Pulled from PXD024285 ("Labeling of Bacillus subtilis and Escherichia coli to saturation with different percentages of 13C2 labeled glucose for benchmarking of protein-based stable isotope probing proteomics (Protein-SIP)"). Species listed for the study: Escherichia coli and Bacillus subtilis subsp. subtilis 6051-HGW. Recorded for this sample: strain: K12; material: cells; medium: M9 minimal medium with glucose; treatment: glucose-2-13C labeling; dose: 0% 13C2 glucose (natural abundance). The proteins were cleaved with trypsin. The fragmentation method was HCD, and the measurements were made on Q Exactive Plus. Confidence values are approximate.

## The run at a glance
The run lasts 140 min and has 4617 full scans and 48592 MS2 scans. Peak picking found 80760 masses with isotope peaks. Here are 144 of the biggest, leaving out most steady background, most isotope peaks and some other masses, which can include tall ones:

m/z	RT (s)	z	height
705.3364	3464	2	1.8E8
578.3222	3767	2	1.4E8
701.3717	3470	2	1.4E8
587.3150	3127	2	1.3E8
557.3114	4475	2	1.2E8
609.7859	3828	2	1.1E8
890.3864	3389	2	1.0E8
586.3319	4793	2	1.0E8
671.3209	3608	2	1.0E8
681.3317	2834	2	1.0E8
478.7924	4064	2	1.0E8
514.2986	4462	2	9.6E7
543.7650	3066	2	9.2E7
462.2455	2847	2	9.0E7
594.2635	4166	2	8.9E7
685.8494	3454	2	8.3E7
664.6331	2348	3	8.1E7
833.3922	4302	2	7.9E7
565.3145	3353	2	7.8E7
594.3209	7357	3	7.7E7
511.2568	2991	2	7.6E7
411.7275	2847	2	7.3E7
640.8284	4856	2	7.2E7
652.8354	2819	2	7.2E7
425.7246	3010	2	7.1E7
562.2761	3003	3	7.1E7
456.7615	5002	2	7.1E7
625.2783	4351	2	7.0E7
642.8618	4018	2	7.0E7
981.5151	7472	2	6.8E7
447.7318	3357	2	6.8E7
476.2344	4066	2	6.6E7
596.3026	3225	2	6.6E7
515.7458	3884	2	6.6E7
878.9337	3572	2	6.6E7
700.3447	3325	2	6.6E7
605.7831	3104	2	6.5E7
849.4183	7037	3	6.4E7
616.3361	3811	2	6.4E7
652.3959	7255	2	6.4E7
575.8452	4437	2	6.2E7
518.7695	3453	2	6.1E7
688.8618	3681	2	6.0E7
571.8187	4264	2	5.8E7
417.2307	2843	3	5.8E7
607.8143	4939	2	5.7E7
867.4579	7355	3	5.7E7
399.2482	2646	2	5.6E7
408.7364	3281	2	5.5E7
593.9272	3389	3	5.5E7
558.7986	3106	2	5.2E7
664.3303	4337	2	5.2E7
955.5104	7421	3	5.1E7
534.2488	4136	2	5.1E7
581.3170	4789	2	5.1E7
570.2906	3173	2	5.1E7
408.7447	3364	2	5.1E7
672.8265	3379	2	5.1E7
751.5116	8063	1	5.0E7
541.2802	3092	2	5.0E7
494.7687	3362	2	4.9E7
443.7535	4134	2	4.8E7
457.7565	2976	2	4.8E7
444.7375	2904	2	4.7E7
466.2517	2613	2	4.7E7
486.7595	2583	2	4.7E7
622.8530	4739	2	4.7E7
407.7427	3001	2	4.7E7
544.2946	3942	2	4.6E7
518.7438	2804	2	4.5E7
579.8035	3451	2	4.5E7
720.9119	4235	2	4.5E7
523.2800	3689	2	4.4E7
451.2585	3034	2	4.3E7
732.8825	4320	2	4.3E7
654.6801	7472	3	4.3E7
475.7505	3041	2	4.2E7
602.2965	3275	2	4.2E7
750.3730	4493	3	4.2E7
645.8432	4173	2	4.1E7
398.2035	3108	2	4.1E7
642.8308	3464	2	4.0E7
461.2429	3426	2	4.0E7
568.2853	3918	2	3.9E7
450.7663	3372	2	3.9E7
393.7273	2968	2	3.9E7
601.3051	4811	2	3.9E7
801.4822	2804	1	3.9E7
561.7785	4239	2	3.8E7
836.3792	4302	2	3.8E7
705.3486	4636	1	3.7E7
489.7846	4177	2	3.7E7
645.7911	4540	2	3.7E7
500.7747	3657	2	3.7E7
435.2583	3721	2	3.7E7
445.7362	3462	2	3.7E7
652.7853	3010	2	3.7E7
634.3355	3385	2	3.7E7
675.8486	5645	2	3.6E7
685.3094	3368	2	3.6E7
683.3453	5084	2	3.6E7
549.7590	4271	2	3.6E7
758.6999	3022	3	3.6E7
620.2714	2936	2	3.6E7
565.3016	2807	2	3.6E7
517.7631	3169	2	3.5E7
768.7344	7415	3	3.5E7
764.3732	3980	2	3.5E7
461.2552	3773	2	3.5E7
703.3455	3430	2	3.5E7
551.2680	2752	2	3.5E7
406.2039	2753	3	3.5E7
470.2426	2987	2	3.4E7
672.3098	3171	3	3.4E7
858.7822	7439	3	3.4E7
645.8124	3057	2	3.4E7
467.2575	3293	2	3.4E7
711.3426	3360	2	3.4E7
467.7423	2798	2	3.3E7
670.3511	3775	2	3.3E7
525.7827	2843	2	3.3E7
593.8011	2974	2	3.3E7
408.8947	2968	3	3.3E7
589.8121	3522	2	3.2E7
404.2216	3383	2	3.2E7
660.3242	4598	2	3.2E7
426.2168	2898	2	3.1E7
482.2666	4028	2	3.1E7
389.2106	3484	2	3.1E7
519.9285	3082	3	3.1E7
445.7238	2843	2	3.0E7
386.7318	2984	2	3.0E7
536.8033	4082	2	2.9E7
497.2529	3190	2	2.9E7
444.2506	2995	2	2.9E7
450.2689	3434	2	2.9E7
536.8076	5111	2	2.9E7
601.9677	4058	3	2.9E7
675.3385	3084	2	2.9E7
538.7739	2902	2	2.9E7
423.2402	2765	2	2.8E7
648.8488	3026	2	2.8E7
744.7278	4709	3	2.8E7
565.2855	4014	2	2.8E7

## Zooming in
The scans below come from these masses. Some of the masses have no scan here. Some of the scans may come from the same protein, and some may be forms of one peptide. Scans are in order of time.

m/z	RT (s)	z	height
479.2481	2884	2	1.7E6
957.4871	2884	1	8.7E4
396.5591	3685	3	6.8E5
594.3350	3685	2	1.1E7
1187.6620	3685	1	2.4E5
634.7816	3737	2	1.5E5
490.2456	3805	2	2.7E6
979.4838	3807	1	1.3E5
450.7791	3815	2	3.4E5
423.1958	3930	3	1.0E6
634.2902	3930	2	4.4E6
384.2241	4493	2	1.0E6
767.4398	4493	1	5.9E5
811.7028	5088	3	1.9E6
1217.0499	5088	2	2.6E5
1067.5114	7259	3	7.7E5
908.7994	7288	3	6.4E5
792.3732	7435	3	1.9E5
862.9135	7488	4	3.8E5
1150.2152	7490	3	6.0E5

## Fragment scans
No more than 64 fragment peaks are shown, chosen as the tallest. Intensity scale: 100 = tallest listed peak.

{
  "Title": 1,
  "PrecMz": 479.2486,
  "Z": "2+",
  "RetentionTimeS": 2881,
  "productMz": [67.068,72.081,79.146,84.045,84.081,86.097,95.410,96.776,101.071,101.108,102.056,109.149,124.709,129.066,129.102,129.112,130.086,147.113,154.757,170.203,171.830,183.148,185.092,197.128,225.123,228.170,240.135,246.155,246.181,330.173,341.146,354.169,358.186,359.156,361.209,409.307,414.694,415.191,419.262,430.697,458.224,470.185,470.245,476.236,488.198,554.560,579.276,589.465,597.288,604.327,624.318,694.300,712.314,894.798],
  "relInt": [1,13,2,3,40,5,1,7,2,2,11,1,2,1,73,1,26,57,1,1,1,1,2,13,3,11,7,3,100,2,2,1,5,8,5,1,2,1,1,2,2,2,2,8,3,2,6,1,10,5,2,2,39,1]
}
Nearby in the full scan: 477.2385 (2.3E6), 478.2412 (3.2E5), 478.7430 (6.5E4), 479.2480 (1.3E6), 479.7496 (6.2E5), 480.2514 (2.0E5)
Fragment annotation: 72.081 -> immonium V | 84.045 -> a1 | 84.081 -> immonium K-NH3 | 86.097 -> immonium L/I | 101.071 -> immonium Q | 101.108 -> immonium K | 102.056 -> immonium E | 129.102 -> y1-H2O | 130.086 -> y1-NH3 | 147.113 -> y1 | 197.128 -> a2 | 225.123 -> b2 | 228.170 -> y2-H2O | 246.181 -> y2 | 354.169 -> b3 | 358.186 -> y6-H2O²⁺ | 359.156 -> int(KDD) | 361.209 -> y3 | 458.224 -> y4-H2O | 470.245 -> precursor-H2O²⁺ | 476.236 -> y4 | 488.198 -> int(EKDD) | 579.276 -> b5-H2O | 597.288 -> b5 | 604.327 -> y5 | 694.300 -> b6-H2O | 712.314 -> b6
Top candidate: (-17.03)-QLEKDDVK
Chance of being right: 99%
Protein: DNA-directed RNA polymerase subunit beta (rpoB, P0A8V4)

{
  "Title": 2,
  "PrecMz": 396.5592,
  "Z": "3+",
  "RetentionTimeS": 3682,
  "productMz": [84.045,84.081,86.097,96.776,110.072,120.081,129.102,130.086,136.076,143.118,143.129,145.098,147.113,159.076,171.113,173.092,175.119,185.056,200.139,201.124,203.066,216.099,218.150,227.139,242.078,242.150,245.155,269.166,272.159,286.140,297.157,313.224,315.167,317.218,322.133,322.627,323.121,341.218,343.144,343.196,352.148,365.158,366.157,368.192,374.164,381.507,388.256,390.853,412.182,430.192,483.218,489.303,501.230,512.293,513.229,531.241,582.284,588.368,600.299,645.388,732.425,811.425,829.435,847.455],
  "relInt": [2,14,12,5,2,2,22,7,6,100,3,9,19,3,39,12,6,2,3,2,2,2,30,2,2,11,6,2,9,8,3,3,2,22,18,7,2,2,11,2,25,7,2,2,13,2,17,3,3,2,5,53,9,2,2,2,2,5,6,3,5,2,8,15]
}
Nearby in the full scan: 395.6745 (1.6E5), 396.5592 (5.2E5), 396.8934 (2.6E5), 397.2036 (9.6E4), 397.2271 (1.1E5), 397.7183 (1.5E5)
Fragment annotation: 84.081 -> immonium K-NH3 | 129.102 -> y1-H2O | 130.086 -> y1-NH3 | 143.118 -> a2 | 145.098 -> int(TA-CO) | 147.113 -> y1 | 171.113 -> b2 | 173.092 -> int(TA) | 185.056 -> int(DS-H2O) | 200.139 -> y2-H2O | 201.124 -> y2-NH3 | 203.066 -> int(DS) | 218.150 -> y2 | 242.150 -> b3 | 245.155 -> y5²⁺ | 272.159 -> int(VTA) | 286.140 -> int(AVD) | 313.224 -> a4 | 317.218 -> y3 | 341.218 -> b4 | 343.196 -> int(TAVA) | 388.256 -> y4 | 489.303 -> y5 | 582.284 -> b7-H2O | 588.368 -> y6 | 600.299 -> b7 | 645.388 -> y7 | 732.425 -> y8 | 829.435 -> y9-H2O | 847.455 -> y9
Top candidate: AVAVDSGVTAVAK
Chance of being right: 99%
Protein: DNA-directed RNA polymerase subunit beta (rpoB, P0A8V4)

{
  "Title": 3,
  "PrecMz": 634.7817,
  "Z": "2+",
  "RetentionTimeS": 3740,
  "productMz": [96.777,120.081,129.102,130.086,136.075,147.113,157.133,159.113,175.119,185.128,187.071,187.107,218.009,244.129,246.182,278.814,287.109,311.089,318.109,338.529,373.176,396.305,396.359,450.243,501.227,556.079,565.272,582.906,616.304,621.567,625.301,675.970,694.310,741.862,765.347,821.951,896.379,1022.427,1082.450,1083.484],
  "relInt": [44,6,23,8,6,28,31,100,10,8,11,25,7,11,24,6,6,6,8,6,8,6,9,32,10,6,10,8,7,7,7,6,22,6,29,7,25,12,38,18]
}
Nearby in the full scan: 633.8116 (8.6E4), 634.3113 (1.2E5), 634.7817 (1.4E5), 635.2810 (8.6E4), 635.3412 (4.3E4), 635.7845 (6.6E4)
Fragment annotation: 120.081 -> immonium F | 159.113 -> a2 | 175.119 -> y1 | 187.071 -> int(GE) | 187.107 -> b2 | 244.129 -> b3 | 318.109 -> int(GEM) | 373.176 -> b4 | 450.243 -> y3 | 565.272 -> y4 | 694.310 -> y5 | 765.347 -> y6 | 896.379 -> y7 | 1082.450 -> y9
Top candidate: SVGEMAEN(+0.98)QFR
Chance of being right: 99%
Protein: DNA-directed RNA polymerase subunit beta (rpoB, P0A8V4)

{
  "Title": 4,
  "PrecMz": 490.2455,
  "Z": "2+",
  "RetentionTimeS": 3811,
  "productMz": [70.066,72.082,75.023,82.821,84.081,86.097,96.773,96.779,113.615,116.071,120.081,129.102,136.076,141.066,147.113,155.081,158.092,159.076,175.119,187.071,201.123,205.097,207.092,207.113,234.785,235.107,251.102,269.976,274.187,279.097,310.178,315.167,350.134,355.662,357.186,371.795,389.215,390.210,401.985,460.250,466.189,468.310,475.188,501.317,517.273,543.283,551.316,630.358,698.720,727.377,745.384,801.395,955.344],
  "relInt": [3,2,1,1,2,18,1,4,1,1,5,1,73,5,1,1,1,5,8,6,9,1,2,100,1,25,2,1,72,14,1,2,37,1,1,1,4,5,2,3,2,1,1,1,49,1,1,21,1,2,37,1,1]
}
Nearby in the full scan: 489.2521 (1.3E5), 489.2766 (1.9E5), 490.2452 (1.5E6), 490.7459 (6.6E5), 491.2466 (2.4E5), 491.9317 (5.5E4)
Fragment annotation: 72.082 -> immonium V | 86.097 -> immonium L/I | 136.076 -> immonium Y | 158.092 -> y1-NH3 | 159.076 -> int(AD-CO) | 175.119 -> y1 | 187.071 -> int(AD) | 207.113 -> a2 | 235.107 -> b2 | 251.102 -> int(YD-CO) | 274.187 -> y2 | 279.097 -> int(YD) | 350.134 -> b3 | 389.215 -> y3 | 460.250 -> y4 | 517.273 -> y5 | 630.358 -> y6 | 727.377 -> y7-H2O | 745.384 -> y7
Top candidate: AYDLGADVR
Chance of being right: 99%
Protein: DNA-directed RNA polymerase subunit beta (rpoB, P0A8V4)

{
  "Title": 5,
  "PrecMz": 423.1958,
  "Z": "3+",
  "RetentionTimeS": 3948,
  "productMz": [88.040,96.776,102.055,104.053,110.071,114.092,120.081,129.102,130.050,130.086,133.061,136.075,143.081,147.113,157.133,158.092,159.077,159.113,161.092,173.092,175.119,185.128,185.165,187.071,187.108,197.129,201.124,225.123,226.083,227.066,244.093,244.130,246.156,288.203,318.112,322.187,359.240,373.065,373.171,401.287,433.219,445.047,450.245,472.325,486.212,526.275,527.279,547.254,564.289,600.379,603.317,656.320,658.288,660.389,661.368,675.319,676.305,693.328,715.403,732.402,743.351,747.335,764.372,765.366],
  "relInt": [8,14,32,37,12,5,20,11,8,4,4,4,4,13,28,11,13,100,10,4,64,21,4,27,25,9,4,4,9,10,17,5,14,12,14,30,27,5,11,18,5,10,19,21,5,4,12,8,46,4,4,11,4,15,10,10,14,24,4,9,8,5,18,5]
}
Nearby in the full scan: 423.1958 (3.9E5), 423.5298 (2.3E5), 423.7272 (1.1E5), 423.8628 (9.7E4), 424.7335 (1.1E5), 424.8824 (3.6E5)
Compared with scan 3, this peptide measures about 0.98 Da lighter. The peaks in common include scan 3's b2, b3, b4, y1 and y3. Shifted by that mass: that scan's y4 to 564.289, y5 to 693.328, y6 to 764.372.
Fragment annotation: 102.055 -> immonium E | 104.053 -> immonium M | 120.081 -> immonium F | 158.092 -> y1-NH3 | 159.077 -> int(GE-CO) | 159.113 -> a2 | 175.119 -> y1 | 187.071 -> int(GE) | 187.108 -> b2 | 226.083 -> int(EN-H2O) | 244.093 -> int(EN) | 244.130 -> b3 | 318.112 -> int(GEM) | 322.187 -> y2 | 373.171 -> b4 | 433.219 -> y3-NH3 | 450.245 -> y3 | 564.289 -> y4 | 675.319 -> y5-H2O | 676.305 -> y5-NH3 | 693.328 -> y5 | 747.335 -> y6-NH3 | 764.372 -> y6
Top candidate: SVGEMAENQFR
Chance of being right: 99%
Protein: DNA-directed RNA polymerase subunit beta (rpoB, P0A8V4)

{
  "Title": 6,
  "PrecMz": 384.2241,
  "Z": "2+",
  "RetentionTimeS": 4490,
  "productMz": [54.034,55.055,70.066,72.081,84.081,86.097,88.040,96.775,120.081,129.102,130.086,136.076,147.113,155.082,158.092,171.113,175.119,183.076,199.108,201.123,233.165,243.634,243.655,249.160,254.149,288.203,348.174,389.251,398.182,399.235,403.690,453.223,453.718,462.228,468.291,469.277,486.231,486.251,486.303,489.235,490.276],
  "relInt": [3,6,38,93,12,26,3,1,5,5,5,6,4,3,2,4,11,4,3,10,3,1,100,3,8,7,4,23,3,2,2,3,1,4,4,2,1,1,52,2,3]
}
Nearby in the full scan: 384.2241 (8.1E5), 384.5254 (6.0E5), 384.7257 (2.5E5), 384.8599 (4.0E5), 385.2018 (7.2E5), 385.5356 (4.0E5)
Fragment annotation: 70.066 -> immonium P | 72.081 -> immonium V | 86.097 -> immonium L/I | 155.082 -> a2 | 158.092 -> y1-NH3 | 171.113 -> int(AV) | 175.119 -> y1 | 183.076 -> b2 | 199.108 -> int(PT) | 243.655 -> y4²⁺ | 254.149 -> a3 | 288.203 -> y2 | 389.251 -> y3 | 468.291 -> y4-H2O | 469.277 -> y4-NH3 | 486.303 -> y4
Top candidate: (-17.03)-QAVPTLR
Chance of being right: 99%
Protein: DNA-directed RNA polymerase subunit beta (rpoB, P0A8V4)

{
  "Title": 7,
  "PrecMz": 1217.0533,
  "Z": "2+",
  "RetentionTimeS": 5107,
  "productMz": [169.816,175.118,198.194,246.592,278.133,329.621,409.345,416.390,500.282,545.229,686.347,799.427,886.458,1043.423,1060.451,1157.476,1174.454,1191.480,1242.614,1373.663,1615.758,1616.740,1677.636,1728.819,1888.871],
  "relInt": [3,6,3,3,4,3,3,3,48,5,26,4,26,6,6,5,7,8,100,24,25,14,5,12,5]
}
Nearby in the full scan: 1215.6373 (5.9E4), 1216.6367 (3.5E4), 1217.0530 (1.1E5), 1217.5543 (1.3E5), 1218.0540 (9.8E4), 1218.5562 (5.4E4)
Fragment annotation: 175.118 -> y1 | 500.282 -> y4 | 545.229 -> b5 | 686.347 -> y6 | 799.427 -> y7 | 886.458 -> y8 | 1043.423 -> b9-NH3 | 1060.451 -> b9 | 1174.454 -> b10-NH3 | 1191.480 -> b10 | 1242.614 -> y11 | 1373.663 -> y12 | 1615.758 -> y14 | 1728.819 -> y15 | 1888.871 -> y16
Top candidate: SNQNTC(+57.02)INQMPC(+57.02)VSLGEPVER
Chance of being right: 99%
Protein: DNA-directed RNA polymerase subunit beta (rpoB, P0A8V4)

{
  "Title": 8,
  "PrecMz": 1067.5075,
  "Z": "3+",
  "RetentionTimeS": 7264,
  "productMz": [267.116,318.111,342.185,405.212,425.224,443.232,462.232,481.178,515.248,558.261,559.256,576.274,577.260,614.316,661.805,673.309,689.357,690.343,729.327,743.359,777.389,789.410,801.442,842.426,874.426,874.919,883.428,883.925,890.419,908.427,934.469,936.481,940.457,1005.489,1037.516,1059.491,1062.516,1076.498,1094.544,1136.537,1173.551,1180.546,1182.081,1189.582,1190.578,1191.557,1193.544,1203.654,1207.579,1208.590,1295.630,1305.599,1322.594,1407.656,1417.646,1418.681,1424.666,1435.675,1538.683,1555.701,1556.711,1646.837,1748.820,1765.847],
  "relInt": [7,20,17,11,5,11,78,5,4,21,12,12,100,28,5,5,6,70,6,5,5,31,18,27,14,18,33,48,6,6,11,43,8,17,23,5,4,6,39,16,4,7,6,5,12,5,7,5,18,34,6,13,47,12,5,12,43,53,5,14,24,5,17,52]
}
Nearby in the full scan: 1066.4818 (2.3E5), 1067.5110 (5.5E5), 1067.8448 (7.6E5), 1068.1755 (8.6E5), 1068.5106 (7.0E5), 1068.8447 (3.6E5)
Fragment annotation: 318.111 -> int(MGE) | 342.185 -> int(PLM) | 405.212 -> y3 | 443.232 -> int(PLMT) | 462.232 -> y4 | 481.178 -> int(YMGE) | 515.248 -> int(KEQE) | 558.261 -> int(PLMTD) | 577.260 -> y5 | 614.316 -> b5 | 661.805 -> b11²⁺ | 673.309 -> y6-NH3 | 690.343 -> y6 | 743.359 -> b6 | 789.410 -> y7 | 842.426 -> b7 | 874.426 -> y16-H2O²⁺ | 874.919 -> y16-NH3²⁺ | 883.428 -> y16²⁺ | 883.925 -> y16²⁺ isotope | 936.481 -> y8 | 1005.489 -> b8 | 1037.516 -> y9 | 1094.544 -> y10 | 1136.537 -> b9 | 1190.578 -> y11-H2O | 1191.557 -> y11-NH3 | 1193.544 -> b10 | 1208.590 -> y11 | 1305.599 -> y12-H2O | 1322.594 -> b11 | 1407.656 -> y13-NH3 | 1424.666 -> y13 | 1435.675 -> b12 | 1538.683 -> y14-NH3 | 1555.701 -> y14 | 1556.711 -> y14 isotope | 1748.820 -> y16-NH3 | 1765.847 -> y16
Top candidate: DIKEQEVYMGEIPLMTDNGTFVIN(+0.98)GTER
Chance of being right: 95%
Protein: DNA-directed RNA polymerase subunit beta (rpoB, P0A8V4)

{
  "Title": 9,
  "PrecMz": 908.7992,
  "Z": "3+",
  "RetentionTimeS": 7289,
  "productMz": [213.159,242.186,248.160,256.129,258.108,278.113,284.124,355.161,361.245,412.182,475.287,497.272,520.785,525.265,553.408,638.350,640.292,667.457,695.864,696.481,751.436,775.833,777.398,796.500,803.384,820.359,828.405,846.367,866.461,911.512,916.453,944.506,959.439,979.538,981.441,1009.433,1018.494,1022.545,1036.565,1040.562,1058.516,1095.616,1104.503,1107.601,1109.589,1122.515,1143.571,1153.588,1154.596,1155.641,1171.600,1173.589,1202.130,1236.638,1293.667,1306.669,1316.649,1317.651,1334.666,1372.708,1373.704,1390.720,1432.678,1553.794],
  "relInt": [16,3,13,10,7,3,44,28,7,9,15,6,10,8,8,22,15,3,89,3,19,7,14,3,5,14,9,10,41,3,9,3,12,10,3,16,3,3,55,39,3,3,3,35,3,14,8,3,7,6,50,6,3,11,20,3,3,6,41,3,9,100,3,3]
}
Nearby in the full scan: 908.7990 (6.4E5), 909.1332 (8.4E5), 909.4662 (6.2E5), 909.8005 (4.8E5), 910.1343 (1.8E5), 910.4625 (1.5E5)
Fragment annotation: 213.159 -> b2 | 242.186 -> int(IK) | 248.160 -> y2 | 258.108 -> int(GEA) | 278.113 -> int(YN) | 284.124 -> int(PGE) | 355.161 -> int(PGEA) | 361.245 -> y3 | 412.182 -> int(PGEAG) | 475.287 -> y4 | 520.785 -> b9²⁺ | 525.265 -> int(PGEAGI) | 553.408 -> b5 | 638.350 -> y5 | 667.457 -> b6 | 695.864 -> y13²⁺ | 751.436 -> y6 | 777.398 -> y14²⁺ | 796.500 -> b7 | 866.461 -> y7 | 911.512 -> b8 | 979.538 -> y8 | 1022.545 -> b9-H2O | 1036.565 -> y9 | 1040.562 -> b9 | 1107.601 -> y10 | 1153.588 -> b10-H2O | 1171.600 -> b10 | 1236.638 -> y11 | 1293.667 -> y12 | 1306.669 -> a11 | 1316.649 -> b11-H2O | 1317.651 -> b11-NH3 | 1334.666 -> b11 | 1372.708 -> y13-H2O | 1373.704 -> y13-NH3 | 1390.720 -> y13 | 1553.794 -> y14
Top candidate: IVIKVNEDEMYPGEAGIDIYNLTK
Chance of being right: 99%
Protein: DNA-directed RNA polymerase subunit beta (rpoB, P0A8V4)

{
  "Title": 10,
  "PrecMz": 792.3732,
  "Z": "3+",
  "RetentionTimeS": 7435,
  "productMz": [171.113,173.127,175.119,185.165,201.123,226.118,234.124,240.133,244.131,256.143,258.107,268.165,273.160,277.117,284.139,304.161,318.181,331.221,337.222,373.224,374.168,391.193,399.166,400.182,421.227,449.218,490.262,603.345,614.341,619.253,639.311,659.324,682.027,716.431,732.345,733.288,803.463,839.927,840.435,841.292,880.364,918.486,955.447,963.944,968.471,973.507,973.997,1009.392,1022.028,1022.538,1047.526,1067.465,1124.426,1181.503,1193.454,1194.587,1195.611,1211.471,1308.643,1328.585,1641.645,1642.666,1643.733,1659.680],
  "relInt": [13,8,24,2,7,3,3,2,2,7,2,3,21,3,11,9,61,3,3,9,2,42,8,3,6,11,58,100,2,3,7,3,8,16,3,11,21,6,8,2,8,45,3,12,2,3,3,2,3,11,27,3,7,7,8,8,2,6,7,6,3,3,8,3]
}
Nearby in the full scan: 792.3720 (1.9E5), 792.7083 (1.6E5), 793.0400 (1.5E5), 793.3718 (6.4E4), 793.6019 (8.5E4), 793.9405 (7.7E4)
Fragment annotation: 171.113 -> b2 | 173.127 -> int(SI-CO) | 175.119 -> y1 | 201.123 -> int(SI) | 256.143 -> int(PW-CO) | 277.117 -> int(FE) | 284.139 -> int(PW) | 304.161 -> y2 | 318.181 -> b3 | 374.168 -> y3-NH3 | 391.193 -> y3 | 399.166 -> int(PWN(+0.98)) | 421.227 -> a4 | 449.218 -> b4 | 490.262 -> y4 | 603.345 -> y5 | 619.253 -> int(PWN(+0.98)GY) | 716.431 -> y6 | 732.345 -> b6 | 733.288 -> int(PWN(+0.98)GYN) | 803.463 -> y7 | 918.486 -> y8 | 963.944 -> y16²⁺ | 1047.526 -> y9 | 1067.465 -> b9 | 1181.503 -> b10 | 1194.587 -> y10 | 1308.643 -> y11 | 1328.585 -> b11 | 1642.666 -> b14-NH3 | 1659.680 -> b14
Top candidate: VAFMPWN(+0.98)GYNFEDSILVSER
Chance of being right: 95%
Protein: DNA-directed RNA polymerase subunit beta (rpoB, P0A8V4)

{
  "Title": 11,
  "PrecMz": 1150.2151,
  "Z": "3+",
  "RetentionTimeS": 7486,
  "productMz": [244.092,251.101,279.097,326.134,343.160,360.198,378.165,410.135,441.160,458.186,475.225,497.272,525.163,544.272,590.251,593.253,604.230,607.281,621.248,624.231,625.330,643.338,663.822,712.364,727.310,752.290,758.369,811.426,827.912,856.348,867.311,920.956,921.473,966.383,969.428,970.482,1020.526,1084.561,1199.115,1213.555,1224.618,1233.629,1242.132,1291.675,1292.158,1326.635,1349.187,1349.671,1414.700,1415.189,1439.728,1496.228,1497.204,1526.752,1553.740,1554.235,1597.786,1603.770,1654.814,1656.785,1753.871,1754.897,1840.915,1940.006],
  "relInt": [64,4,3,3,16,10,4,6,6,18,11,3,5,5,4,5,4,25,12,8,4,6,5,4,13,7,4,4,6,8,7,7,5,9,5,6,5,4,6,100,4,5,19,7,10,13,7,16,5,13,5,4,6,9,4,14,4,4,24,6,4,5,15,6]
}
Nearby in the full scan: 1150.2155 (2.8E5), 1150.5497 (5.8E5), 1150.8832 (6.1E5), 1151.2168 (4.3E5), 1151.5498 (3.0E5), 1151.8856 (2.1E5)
Fragment annotation: 244.092 -> b2 | 251.101 -> int(DY-CO) | 279.097 -> int(DY) | 326.134 -> b3-NH3 | 343.160 -> b3 | 360.198 -> y3 | 378.165 -> int(VDY) | 410.135 -> int(DYM) | 441.160 -> b4-NH3 | 458.186 -> b4 | 475.225 -> y4 | 525.163 -> int(DYMD) | 590.251 -> y5 | 593.253 -> a5 | 604.230 -> b5-NH3 | 607.281 -> y10²⁺ | 621.248 -> b5 | 663.822 -> y11²⁺ | 727.310 -> y6 | 752.290 -> b6 | 827.912 -> y15²⁺ | 856.348 -> y7 | 867.311 -> b7 | 920.956 -> y17²⁺ | 966.383 -> b8 | 969.428 -> y8 | 970.482 -> y18²⁺ | 1213.555 -> y10 | 1242.132 -> y23²⁺ | 1291.675 -> y24²⁺ | 1326.635 -> y11 | 1349.187 -> y25²⁺ | 1414.700 -> y26²⁺ | 1439.728 -> y12 | 1496.228 -> y27²⁺ | 1526.752 -> y13 | 1553.740 -> y28²⁺ | 1554.235 -> y28²⁺ isotope | 1597.786 -> y14 | 1654.814 -> y15 | 1753.871 -> y16 | 1840.915 -> y17
Top candidate: DQVDYMDVSTQQVVSVGASLIPFLEHDDANR
Chance of being right: 99%
Protein: DNA-directed RNA polymerase subunit beta (rpoB, P0A8V4)

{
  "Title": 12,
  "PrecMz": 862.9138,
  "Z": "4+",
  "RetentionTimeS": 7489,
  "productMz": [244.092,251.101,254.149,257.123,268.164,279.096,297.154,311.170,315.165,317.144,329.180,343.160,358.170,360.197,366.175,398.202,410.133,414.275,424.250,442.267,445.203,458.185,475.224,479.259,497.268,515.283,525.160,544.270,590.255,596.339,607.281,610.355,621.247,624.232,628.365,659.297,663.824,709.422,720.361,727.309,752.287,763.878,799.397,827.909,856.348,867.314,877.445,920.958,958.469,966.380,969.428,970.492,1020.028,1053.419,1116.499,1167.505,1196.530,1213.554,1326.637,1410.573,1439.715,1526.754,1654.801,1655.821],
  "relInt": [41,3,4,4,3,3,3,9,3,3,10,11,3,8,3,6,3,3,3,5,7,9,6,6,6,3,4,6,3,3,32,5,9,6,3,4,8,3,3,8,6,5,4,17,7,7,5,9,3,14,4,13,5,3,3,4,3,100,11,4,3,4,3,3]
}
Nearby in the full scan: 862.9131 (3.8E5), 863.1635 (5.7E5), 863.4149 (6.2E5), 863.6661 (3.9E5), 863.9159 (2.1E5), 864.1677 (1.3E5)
Same neutral mass as scan 11, at another charge and at about the same time. Shared peaks include scan 11's y11, y11²⁺, y12, y13, y15, y15²⁺, y17²⁺ and y18²⁺.
Fragment annotation: 244.092 -> b2 | 251.101 -> int(DY-CO) | 257.123 -> int(QQ) | 279.096 -> int(DY) | 315.165 -> a3 | 317.144 -> int(STQ) | 329.180 -> int(GASL) | 343.160 -> b3 | 358.170 -> int(TQQ) | 360.197 -> y3 | 410.133 -> int(DYM) | 445.203 -> int(STQQ) | 458.185 -> b4 | 475.224 -> y4 | 525.160 -> int(DYMD) | 590.255 -> y5 | 607.281 -> y10²⁺ | 621.247 -> b5 | 663.824 -> y11²⁺ | 720.361 -> y12²⁺ | 727.309 -> y6 | 752.287 -> b6 | 763.878 -> y13²⁺ | 799.397 -> y14²⁺ | 827.909 -> y15²⁺ | 856.348 -> y7 | 867.314 -> b7 | 877.445 -> y16²⁺ | 920.958 -> y17²⁺ | 966.380 -> b8 | 969.428 -> y8 | 970.492 -> y18²⁺ | 1020.028 -> y19²⁺ | 1053.419 -> b9 | 1116.499 -> y9 | 1196.530 -> y10-NH3 | 1213.554 -> y10 | 1326.637 -> y11 | 1410.573 -> b12 | 1439.715 -> y12 | 1526.754 -> y13 | 1654.801 -> y15
Top candidate: DQVDYMDVSTQQVVSVGASLIPFLEHDDANR
Chance of being right: 99%
Protein: DNA-directed RNA polymerase subunit beta (rpoB, P0A8V4)

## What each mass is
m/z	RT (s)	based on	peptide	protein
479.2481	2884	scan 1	(-17.03)-QLEKDDVK	rpoB
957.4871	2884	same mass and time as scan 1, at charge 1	(-17.03)-QLEKDDVK	rpoB
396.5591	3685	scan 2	AVAVDSGVTAVAK	rpoB
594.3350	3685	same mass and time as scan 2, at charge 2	AVAVDSGVTAVAK	rpoB
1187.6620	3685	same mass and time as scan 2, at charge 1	AVAVDSGVTAVAK	rpoB
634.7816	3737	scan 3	SVGEMAEN(+0.98)QFR	rpoB
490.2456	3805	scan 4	AYDLGADVR	rpoB
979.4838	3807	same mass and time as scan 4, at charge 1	AYDLGADVR	rpoB
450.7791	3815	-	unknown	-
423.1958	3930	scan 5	SVGEMAENQFR	rpoB
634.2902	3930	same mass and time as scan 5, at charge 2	SVGEMAENQFR	rpoB
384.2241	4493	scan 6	(-17.03)-QAVPTLR	rpoB
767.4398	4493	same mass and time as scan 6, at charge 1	(-17.03)-QAVPTLR	rpoB
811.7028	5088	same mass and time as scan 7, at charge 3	SNQNTC(+57.02)INQMPC(+57.02)VSLGEPVER	rpoB
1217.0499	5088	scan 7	SNQNTC(+57.02)INQMPC(+57.02)VSLGEPVER	rpoB
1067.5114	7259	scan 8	DIKEQEVYMGEIPLMTDNGTFVIN(+0.98)GTER	rpoB
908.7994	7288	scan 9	IVIKVNEDEMYPGEAGIDIYNLTK	rpoB
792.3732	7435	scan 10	VAFMPWN(+0.98)GYNFEDSILVSER	rpoB
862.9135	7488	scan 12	DQVDYMDVSTQQVVSVGASLIPFLEHDDANR	rpoB
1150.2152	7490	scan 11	DQVDYMDVSTQQVVSVGASLIPFLEHDDANR	rpoB

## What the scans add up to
- Scans 1, 2, 3, 4, 5, 6, 7, 8, 9, 10, 11 and 12: 10 peptides of DNA-directed RNA polymerase subunit beta (rpoB, P0A8V4). These scans cover residues 116-143, 276-283, 455-465, 648-678, 688-694, 707-719, 732-755, 759-779, 802-821 and 1148-1156 of its 1342 residues.